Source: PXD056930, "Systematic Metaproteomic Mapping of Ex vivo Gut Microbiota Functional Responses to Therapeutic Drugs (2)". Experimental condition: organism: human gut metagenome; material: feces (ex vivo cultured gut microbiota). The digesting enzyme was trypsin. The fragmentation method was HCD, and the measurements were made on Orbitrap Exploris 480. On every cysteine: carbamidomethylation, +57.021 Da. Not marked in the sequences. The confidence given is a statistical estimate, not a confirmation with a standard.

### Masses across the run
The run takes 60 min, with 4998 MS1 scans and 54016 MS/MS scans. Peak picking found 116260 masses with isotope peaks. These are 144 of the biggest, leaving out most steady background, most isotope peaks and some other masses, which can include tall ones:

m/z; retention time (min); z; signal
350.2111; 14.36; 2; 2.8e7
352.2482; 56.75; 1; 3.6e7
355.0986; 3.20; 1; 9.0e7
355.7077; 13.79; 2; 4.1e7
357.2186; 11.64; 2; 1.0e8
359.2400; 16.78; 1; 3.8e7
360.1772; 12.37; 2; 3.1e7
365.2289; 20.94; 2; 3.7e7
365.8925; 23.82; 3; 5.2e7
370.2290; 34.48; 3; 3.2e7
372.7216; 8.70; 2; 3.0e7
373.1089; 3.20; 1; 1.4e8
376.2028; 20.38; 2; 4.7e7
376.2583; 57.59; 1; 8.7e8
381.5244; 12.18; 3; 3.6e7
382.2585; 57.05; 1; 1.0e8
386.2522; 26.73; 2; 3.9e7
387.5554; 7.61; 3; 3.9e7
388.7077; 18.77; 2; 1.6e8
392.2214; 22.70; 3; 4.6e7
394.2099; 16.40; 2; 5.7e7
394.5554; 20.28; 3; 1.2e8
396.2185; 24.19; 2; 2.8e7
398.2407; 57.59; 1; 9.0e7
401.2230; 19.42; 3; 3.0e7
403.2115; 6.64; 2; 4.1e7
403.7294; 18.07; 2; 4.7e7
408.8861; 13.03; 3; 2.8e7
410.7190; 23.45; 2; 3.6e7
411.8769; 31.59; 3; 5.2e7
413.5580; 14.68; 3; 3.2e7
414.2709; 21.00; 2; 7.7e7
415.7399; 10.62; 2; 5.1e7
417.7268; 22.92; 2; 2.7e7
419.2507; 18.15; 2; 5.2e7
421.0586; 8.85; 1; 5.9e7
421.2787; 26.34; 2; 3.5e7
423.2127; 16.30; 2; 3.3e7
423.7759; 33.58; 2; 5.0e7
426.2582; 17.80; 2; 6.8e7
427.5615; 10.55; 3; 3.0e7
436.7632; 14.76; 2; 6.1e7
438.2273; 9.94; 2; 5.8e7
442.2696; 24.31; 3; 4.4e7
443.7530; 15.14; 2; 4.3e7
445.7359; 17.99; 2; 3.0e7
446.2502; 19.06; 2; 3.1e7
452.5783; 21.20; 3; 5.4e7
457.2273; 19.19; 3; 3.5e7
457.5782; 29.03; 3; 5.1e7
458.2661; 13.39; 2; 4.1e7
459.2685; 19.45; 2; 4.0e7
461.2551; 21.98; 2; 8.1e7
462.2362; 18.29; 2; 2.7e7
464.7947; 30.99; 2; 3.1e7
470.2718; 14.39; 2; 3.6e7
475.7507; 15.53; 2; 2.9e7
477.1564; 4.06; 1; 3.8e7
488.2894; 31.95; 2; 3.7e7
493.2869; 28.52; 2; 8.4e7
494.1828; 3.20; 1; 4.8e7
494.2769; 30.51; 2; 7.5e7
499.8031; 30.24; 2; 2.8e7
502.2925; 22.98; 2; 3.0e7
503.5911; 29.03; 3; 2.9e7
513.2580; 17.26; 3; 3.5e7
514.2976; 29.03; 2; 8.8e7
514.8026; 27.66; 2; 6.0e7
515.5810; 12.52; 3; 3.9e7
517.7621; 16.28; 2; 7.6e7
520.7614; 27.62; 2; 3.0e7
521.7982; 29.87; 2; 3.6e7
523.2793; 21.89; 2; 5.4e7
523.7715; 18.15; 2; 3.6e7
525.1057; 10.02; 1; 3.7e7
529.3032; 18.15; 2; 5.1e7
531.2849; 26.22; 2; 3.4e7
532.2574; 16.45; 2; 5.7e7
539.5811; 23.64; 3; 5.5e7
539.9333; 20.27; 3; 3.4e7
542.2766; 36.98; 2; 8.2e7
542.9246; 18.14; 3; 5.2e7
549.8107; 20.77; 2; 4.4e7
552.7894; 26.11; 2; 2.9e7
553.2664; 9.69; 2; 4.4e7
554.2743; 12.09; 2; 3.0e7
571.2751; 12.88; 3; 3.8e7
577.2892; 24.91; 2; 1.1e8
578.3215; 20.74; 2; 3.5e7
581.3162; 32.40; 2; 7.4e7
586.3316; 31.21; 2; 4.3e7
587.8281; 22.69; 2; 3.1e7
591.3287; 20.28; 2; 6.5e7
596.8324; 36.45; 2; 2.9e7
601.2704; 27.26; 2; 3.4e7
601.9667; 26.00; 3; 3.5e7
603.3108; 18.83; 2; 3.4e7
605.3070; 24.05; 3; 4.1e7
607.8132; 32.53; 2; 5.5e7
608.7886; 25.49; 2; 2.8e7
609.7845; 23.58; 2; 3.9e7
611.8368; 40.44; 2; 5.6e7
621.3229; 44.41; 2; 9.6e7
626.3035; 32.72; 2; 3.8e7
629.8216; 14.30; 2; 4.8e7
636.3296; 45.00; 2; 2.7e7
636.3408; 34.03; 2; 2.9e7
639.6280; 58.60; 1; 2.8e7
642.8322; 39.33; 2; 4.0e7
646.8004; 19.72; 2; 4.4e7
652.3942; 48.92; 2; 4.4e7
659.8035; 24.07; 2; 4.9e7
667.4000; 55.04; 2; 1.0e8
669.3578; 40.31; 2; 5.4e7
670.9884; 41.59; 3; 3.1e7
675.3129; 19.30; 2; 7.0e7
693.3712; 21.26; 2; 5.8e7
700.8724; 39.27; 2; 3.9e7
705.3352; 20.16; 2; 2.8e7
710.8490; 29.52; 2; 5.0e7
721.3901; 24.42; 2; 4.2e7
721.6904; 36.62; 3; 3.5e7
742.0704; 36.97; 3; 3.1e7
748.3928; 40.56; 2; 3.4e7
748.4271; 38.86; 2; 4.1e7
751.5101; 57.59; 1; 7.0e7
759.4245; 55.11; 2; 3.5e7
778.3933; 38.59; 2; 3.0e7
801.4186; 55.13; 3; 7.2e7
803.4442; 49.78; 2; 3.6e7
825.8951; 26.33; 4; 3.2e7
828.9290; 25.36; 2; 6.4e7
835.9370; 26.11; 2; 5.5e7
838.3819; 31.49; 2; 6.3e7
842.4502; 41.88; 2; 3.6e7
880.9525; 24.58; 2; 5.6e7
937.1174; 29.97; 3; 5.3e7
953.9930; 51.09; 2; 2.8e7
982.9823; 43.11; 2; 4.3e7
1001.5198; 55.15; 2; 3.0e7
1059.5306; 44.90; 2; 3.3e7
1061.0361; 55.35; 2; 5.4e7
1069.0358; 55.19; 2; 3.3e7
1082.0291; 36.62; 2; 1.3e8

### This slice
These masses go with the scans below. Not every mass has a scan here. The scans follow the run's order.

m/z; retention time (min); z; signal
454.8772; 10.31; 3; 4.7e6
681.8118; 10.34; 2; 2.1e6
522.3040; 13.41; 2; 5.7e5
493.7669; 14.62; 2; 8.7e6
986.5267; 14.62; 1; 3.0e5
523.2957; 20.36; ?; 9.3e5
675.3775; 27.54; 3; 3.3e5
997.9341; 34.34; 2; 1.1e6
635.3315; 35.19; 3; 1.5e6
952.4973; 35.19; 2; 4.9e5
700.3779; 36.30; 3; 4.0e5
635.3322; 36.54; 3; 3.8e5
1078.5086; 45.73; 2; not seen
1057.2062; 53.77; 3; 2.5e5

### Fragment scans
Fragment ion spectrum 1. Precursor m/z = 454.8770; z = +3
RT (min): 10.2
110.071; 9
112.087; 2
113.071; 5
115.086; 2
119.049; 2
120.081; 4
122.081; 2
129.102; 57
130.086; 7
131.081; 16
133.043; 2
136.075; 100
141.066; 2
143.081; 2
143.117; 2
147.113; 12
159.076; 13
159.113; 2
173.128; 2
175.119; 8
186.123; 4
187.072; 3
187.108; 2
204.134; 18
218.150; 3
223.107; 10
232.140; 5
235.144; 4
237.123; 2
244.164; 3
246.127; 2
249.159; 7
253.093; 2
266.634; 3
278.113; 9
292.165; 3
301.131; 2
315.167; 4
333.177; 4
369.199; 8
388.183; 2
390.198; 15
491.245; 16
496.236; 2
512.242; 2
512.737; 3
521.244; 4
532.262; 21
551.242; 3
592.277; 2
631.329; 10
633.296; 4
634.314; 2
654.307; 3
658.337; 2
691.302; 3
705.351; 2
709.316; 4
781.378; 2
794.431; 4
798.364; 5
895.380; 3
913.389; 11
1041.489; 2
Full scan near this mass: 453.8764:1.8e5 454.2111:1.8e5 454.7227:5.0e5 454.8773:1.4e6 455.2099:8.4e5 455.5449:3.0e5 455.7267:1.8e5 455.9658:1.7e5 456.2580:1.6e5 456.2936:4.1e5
Peak identities:
mz,ion
147.11,y1 +K
204.13,y2 +G
333.18,y3 +E
390.20,y4 +G
491.25,y5 +T
246.13,y5²⁺
654.31,y6 +Y
798.36,y8 +GS
913.39,y9 +D
1041.49,y10 +K
521.24,y10²⁺
159.08,b2 +AS
709.32,b7
129.10,y1-H2O
130.09,y1-NH3
186.12,y2-H2O
187.11,y2-NH3
315.17,y3-H2O
237.12,y5-H2O²⁺
895.38,y9-H2O
512.24,y10-H2O²⁺
512.74,y10-NH3²⁺
141.07,b2-H2O
691.30,b7-H2O
131.08,a2
187.07,internal GE
292.17,internal YK
388.18,internal KDGS
136.08,imm(Y)
Match: ASYKDGSYTGEGK, probability 0.99

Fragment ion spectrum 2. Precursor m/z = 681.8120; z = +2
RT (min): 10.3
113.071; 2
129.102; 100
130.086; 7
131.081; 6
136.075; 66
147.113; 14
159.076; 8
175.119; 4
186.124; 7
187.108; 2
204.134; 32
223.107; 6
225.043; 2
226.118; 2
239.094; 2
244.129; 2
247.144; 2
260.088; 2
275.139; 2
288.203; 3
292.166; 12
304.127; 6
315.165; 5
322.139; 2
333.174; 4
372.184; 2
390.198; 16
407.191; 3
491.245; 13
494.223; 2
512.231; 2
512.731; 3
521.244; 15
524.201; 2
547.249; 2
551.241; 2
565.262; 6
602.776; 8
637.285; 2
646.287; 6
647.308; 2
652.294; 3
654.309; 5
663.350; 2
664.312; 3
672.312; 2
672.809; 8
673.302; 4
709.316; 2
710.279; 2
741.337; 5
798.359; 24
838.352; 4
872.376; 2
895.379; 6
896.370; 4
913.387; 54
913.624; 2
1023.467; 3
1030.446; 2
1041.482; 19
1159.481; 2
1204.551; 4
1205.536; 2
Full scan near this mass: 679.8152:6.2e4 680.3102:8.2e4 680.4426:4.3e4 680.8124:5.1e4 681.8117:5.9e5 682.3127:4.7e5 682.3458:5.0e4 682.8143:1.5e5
Same neutral mass as scan 1, in a different charge state and at about the same time. The peaks in common include that scan's y3, y4, y5, y6, y8, y9, y10 and y10²⁺.
Peak identities:
mz,ion
147.11,y1 +K
204.13,y2 +G
333.17,y3 +E
390.20,y4 +G
491.25,y5 +T
654.31,y6 +Y
741.34,y7 +S
798.36,y8 +G
913.39,y9 +D
1041.48,y10 +K
521.24,y10²⁺
1204.55,y11 +Y
602.78,y11²⁺
646.29,y12²⁺ +S
159.08,b2 +AS
322.14,b3 +Y
565.26,b5 +KD
709.32,b7 +GS
872.38,b8 +Y
1030.45,b10 +TG
1159.48,b11 +E
129.10,y1-H2O
130.09,y1-NH3
186.12,y2-H2O
187.11,y2-NH3
315.17,y3-H2O
372.18,y4-H2O
637.29,y6-NH3
895.38,y9-H2O
1023.47,y10-H2O
512.73,y10-NH3²⁺
304.13,b3-H2O
547.25,b5-H2O
131.08,a2
672.81,prec-H2O²⁺
673.30,prec-NH3²⁺
244.13,internal KD
260.09,internal DGS
292.17,internal YK
407.19,internal YKD
494.22,internal SYKD
136.08,imm(Y)
Match: ASYKDGSYTGEGK, probability 0.99

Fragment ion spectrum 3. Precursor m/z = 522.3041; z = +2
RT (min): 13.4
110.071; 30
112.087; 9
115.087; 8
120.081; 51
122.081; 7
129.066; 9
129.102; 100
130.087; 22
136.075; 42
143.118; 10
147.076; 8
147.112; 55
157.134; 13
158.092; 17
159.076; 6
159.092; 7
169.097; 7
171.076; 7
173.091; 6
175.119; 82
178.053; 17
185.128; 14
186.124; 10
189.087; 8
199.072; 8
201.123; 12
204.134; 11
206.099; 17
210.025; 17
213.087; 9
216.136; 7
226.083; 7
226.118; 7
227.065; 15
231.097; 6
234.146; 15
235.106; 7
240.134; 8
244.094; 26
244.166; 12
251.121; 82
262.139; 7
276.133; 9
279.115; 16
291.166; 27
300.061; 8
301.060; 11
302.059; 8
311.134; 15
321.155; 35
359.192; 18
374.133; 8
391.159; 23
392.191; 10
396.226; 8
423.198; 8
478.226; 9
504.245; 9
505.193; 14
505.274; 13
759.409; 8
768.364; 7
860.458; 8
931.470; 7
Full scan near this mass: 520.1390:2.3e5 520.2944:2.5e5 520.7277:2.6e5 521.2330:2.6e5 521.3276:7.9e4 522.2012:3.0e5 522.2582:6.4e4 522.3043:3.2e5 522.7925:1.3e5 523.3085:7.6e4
Peak identities: -
Match: none found

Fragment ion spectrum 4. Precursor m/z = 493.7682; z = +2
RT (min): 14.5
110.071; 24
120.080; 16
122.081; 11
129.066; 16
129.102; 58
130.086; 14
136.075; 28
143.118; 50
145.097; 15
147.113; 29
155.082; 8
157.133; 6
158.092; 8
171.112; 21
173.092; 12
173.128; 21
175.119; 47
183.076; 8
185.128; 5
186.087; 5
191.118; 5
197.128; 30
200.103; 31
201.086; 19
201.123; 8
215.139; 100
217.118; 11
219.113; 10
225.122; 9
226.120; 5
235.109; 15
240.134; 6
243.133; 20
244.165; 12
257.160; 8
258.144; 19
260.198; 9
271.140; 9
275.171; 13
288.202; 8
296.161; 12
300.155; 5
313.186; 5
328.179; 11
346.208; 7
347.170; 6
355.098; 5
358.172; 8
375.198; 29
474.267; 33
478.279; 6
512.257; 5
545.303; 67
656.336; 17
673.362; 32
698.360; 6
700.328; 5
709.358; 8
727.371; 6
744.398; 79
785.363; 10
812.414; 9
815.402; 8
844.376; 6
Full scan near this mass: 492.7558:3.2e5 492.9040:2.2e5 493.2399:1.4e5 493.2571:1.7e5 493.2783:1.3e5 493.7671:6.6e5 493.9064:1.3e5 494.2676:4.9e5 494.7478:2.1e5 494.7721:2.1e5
Peak identities:
mz,ion
175.12,y1 +R
375.20,y3 +AE
474.27,y4 +V
545.30,y5 +A
673.36,y6 +Q
744.40,y7 +A
243.13,b2 +EI
812.41,b8
158.09,y1-NH3
358.17,y3-NH3
656.34,y6-NH3
328.18,y6-H2O²⁺
727.37,y7-NH3
225.12,b2-H2O
296.16,b3-H2O
215.14,a2
143.12,internal AV-CO
157.13,internal IA-CO
171.11,internal AV
173.09,internal AE-CO
183.08,internal AE-H2O
185.13,internal IA
200.10,internal AQ
201.09,internal AE
271.14,internal AQA
300.16,internal VAE
313.19,internal IAQ
Match: EIAQAVAER, probability 0.99

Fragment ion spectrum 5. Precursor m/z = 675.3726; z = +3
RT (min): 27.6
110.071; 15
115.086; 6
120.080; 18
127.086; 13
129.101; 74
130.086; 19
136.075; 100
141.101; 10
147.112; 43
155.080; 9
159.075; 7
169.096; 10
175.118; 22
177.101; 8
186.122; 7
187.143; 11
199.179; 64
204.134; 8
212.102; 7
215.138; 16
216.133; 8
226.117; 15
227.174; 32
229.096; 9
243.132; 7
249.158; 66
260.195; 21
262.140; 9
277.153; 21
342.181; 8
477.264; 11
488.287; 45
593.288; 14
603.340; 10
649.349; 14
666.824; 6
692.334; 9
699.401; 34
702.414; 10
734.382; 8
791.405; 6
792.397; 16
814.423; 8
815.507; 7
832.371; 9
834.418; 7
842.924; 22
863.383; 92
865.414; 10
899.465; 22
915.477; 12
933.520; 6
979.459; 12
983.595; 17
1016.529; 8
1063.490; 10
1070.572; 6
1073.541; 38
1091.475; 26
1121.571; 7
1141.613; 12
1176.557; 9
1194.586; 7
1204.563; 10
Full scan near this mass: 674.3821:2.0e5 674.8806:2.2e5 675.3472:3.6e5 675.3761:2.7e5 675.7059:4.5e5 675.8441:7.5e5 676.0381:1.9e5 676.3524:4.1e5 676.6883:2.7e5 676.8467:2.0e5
Peak identities:
mz,ion
147.11,y1 +K
262.14,y2 +D
477.26,y4 +SK
933.52,y8
1070.57,y9 +H
1141.61,y10 +A
649.35,y12²⁺ +GV
792.40,y15²⁺ +GND
842.92,y16²⁺ +T
899.47,y17²⁺ +I
227.17,b2 +LI
129.10,y1-H2O
130.09,y1-NH3
199.18,a2
110.07,imm(H)
Match: LIITGNDGVAHETLISKDK, probability 0.99

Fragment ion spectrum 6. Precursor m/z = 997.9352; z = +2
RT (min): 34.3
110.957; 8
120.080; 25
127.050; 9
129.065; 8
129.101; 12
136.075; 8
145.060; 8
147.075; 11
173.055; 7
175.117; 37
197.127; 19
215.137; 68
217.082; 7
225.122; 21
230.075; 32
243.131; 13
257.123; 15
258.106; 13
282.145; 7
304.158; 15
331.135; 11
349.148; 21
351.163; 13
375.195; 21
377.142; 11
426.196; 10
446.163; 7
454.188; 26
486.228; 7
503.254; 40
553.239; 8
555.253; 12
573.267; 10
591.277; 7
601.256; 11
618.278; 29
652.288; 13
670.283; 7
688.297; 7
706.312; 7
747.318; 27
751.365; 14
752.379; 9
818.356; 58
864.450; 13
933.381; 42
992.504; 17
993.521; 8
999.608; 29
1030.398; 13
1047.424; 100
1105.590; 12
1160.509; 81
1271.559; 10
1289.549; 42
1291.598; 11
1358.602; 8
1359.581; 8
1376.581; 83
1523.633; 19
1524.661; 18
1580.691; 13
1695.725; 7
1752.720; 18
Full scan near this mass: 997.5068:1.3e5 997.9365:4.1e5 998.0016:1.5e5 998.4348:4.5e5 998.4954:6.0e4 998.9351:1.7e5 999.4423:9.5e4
Peak identities:
mz,ion
175.12,y1 +R
304.16,y2 +E
375.20,y3 +A
503.25,y4 +Q
618.28,y5 +D
747.32,y6 +E
818.36,y7 +A
933.38,y8 +D
1047.42,y9 +N
1160.51,y10 +L
1289.55,y11 +E
1376.58,y12 +S
1523.63,y13 +F
1752.72,y16 +GN[Deamidated]G
243.13,b2 +EI
486.23,y4-NH3
1030.40,y9-NH3
225.12,b2-H2O
282.15,b3-H2O
454.19,b5-H2O
601.26,b6-H2O
215.14,a2
145.06,internal GN[Deamidated]-CO
173.06,internal GN[Deamidated]
217.08,internal SE
230.08,internal ND
377.14,internal GN[Deamidated]GF
120.08,imm(F)
Match: EIGN[Deamidated]GFSELNDAEDQAER, probability 0.98

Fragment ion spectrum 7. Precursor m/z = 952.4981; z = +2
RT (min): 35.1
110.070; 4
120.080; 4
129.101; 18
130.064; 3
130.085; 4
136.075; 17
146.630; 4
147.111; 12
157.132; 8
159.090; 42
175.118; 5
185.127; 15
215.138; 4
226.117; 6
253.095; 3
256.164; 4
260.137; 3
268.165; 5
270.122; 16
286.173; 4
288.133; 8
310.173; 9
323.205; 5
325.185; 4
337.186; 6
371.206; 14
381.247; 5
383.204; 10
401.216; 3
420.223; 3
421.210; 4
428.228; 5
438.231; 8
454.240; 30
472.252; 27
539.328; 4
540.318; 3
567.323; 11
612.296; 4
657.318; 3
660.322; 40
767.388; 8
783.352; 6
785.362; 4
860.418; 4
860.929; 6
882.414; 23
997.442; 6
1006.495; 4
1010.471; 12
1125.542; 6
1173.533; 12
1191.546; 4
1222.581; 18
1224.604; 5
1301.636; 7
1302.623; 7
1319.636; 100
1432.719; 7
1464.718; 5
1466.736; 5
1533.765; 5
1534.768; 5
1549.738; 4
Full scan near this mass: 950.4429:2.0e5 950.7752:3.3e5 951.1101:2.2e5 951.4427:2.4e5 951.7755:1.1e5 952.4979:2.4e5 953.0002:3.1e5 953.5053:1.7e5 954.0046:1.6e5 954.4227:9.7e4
Peak identities:
mz,ion
147.11,y1 +K
310.17,y2 +Y
438.23,y3 +Q
783.35,y6 +TED
882.41,y7 +V
997.44,y8 +D
1125.54,y9 +K
1222.58,y10 +P
1319.64,y11 +P
660.32,y11²⁺
1432.72,y12 +L
1533.77,y13 +T
767.39,y13²⁺
860.42,y14²⁺ +W
185.13,b2 +AL
371.21,b3 +W
472.25,b4 +T
1466.74,b13
129.10,y1-H2O
130.09,y1-NH3
420.22,y3-H2O
1301.64,y11-H2O
454.24,b4-H2O
567.32,b5-H2O
157.13,a2
215.14,internal TL
260.14,internal WT-CO
270.12,internal WT-H2O
288.13,internal WT
323.21,internal PPK
383.20,internal LWT-H2O
401.22,internal LWT
136.08,imm(Y)
159.09,imm(W)
1534.77,y13 M+1
Match: ALWTLPPKDVTEDQYK, probability 0.99

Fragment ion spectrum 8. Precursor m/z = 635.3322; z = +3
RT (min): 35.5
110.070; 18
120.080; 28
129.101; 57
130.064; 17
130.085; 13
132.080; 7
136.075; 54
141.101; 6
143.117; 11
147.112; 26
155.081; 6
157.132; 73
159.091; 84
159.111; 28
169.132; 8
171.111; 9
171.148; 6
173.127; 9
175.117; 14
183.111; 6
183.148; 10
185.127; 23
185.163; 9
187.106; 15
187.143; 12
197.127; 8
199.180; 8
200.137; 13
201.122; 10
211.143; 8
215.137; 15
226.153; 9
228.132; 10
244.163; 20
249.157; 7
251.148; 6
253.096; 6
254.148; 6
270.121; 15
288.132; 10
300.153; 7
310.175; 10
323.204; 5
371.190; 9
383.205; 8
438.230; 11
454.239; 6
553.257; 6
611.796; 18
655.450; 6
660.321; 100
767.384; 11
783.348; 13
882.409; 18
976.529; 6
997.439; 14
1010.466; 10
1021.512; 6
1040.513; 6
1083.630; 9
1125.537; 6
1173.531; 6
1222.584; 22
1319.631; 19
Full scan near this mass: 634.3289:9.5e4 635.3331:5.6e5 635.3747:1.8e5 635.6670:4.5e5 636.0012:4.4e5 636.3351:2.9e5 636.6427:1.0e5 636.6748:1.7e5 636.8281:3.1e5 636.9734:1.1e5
Same neutral mass as scan 7, at another charge and at about the same time. Shared peaks include that scan's y6, y7, y8, y9, y10, y11, y11²⁺ and y13²⁺.
Peak identities:
mz,ion
147.11,y1 +K
310.18,y2 +Y
438.23,y3 +Q
553.26,y4 +D
783.35,y6 +TE
882.41,y7 +V
997.44,y8 +D
1125.54,y9 +K
1222.58,y10 +P
611.80,y10²⁺
1319.63,y11 +P
660.32,y11²⁺
767.38,y13²⁺ +TL
185.13,b2 +AL
129.10,y1-H2O
130.09,y1-NH3
454.24,b4-H2O
157.13,a2
173.13,internal VT-CO
183.11,internal VT-H2O
183.15,internal LP-CO
187.14,internal TL-CO
197.13,internal TL-H2O
201.12,internal VT
211.14,internal LP
215.14,internal TL
226.15,internal PK
270.12,internal WT-H2O
288.13,internal WT
323.20,internal PPK
136.08,imm(Y)
159.09,imm(W)
Match: ALWTLPPKDVTEDQYK, probability 0.99

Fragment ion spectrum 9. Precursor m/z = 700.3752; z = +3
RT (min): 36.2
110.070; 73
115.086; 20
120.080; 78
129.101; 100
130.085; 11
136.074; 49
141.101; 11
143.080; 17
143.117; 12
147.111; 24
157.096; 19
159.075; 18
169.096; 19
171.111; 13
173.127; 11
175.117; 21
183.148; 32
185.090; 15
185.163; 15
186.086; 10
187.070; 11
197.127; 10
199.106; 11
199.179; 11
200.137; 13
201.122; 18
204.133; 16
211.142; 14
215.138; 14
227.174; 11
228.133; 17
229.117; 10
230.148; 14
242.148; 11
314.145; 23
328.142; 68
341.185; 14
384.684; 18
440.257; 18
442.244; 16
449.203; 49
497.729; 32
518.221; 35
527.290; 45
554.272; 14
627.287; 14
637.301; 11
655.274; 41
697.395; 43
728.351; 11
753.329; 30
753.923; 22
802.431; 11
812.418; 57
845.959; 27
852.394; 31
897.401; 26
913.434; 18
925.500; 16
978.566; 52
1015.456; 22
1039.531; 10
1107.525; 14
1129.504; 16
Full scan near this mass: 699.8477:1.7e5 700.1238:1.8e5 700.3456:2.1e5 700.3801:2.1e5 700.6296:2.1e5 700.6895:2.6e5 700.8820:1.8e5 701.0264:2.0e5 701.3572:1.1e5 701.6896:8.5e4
Peak identities:
mz,ion
147.11,y1 +K
204.13,y2 +G
518.22,b4
655.27,b5 +H
328.14,b5²⁺
384.68,b6²⁺ +L
129.10,y1-H2O
130.09,y1-NH3
215.14,a2
627.29,a5
110.07,imm(H)
Match: IEM[Oxidation]QHLTGISANILARMGK, probability 0.45; else something else, probability 0.55

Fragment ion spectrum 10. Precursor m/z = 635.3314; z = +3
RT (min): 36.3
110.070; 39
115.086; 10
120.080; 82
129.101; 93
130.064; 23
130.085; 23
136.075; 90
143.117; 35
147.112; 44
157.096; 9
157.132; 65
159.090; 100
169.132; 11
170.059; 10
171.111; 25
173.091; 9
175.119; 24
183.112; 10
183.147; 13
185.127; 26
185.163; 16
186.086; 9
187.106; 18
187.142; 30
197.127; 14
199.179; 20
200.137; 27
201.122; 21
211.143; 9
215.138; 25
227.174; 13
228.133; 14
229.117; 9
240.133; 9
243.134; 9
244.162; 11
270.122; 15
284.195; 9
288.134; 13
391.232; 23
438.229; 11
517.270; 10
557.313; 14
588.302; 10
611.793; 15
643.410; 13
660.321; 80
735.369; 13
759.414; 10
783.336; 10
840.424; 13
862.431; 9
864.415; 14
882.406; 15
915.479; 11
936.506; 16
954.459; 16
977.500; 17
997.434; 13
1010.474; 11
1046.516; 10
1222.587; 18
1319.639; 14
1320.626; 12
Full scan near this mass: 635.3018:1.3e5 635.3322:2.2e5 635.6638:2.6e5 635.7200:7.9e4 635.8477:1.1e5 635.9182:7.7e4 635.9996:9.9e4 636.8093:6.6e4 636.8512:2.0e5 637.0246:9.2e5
Same precursor as scan 8. Shared peaks include that scan's y3, y6, y7, y8, y10, y10²⁺, y11 and y11²⁺.
Peak identities:
mz,ion
147.11,y1 +K
438.23,y3 +QY
783.34,y6 +TED
882.41,y7 +V
997.43,y8 +D
1222.59,y10 +PK
611.79,y10²⁺
1319.64,y11 +P
660.32,y11²⁺
185.13,b2 +AL
129.10,y1-H2O
130.09,y1-NH3
864.42,y7-H2O
157.13,a2
136.08,imm(Y)
159.09,imm(W)
Match: ALWTLPPKDVTEDQYK, probability 0.99

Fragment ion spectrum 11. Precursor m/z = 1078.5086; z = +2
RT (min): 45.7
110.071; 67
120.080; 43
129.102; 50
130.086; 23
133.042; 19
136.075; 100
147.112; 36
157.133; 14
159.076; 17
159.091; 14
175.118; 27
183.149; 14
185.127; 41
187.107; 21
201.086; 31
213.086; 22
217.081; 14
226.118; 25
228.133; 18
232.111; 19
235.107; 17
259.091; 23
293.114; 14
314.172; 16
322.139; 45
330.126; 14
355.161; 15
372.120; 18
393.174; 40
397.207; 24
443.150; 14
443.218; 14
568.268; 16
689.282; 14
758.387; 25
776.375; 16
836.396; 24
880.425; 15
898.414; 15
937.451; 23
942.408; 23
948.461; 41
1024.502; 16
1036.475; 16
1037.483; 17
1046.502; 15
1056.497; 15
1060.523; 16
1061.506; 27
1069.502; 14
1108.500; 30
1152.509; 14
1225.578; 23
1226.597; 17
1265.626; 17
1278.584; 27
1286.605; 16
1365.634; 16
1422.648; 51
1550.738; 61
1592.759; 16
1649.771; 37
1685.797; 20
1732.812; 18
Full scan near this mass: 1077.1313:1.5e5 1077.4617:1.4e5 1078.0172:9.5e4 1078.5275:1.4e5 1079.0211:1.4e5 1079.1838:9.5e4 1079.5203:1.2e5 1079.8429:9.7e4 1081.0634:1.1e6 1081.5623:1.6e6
Peak identities:
mz,ion
147.11,y1 +K
397.21,y3 +SY
1225.58,y11
1550.74,y14 +PDL
185.13,b2 +IA
314.17,b3 +E
443.22,b4 +E
129.10,y1-H2O
130.09,y1-NH3
157.13,a2
1069.50,prec-H2O²⁺
330.13,internal AEE
136.08,imm(Y)
Match: IAEEYPDLSDADLDLVSYK, probability 0.55; else something else, probability 0.45

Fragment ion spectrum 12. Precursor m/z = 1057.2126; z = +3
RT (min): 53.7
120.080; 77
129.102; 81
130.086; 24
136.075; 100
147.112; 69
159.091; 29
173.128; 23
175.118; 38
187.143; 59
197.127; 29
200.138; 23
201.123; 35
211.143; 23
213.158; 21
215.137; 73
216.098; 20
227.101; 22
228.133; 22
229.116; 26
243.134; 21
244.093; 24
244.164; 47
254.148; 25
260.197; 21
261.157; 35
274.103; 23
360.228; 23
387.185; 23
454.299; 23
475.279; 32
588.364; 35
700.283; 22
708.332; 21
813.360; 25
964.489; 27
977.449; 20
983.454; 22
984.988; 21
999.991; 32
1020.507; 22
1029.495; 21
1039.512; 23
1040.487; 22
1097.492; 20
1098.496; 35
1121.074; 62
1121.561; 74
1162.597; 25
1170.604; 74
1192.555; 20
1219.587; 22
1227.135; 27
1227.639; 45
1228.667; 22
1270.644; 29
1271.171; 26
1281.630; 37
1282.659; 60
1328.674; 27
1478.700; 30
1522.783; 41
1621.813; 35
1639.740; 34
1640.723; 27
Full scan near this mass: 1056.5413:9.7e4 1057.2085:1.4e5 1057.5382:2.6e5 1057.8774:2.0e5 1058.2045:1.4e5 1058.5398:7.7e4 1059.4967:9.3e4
Peak identities:
mz,ion
147.11,y1 +K
260.20,y2 +I
475.28,y4 +TN
588.36,y5 +L
1522.78,y14
964.49,y17²⁺ +NYQ
999.99,y18²⁺ +A
1121.07,y20²⁺ +EI
1170.60,y21²⁺ +V
1227.14,y22²⁺ +I
1270.64,y23²⁺ +S
215.14,b2 +LT
387.19,b4 +GD
129.10,y1-H2O
130.09,y1-NH3
197.13,b2-H2O
254.15,b3-H2O
700.28,b7-NH3
813.36,b8-NH3
1040.49,b10-H2O
187.14,a2
244.16,a3
173.13,internal SI-CO
200.14,internal NI-CO
201.12,internal SI
213.16,internal IV
216.10,internal TN
228.13,internal NI
229.12,internal VE
243.13,internal EI
274.10,internal TGD
120.08,imm(F)
136.08,imm(Y)
1227.64,y22²⁺ M+1
Match: LTGDENSIVEIANYQTGDKDFSAILTNIK, probability 0.90

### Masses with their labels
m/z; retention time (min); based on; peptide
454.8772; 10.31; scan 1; ASYKDGSYTGEGK
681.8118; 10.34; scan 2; ASYKDGSYTGEGK
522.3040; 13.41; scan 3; unassigned
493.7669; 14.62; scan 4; EIAQAVAER
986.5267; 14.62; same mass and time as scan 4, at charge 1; EIAQAVAER
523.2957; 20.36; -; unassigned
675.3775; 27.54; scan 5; LIITGNDGVAHETLISKDK
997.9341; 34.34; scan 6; EIGN[Deamidated]GFSELNDAEDQAER
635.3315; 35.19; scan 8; ALWTLPPKDVTEDQYK
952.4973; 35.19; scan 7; ALWTLPPKDVTEDQYK
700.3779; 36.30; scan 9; IEM[Oxidation]QHLTGISANILARMGK (only a guess)
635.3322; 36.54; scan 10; ALWTLPPKDVTEDQYK
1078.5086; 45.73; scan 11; IAEEYPDLSDADLDLVSYK (uncertain)
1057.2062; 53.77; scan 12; LTGDENSIVEIANYQTGDKDFSAILTNIK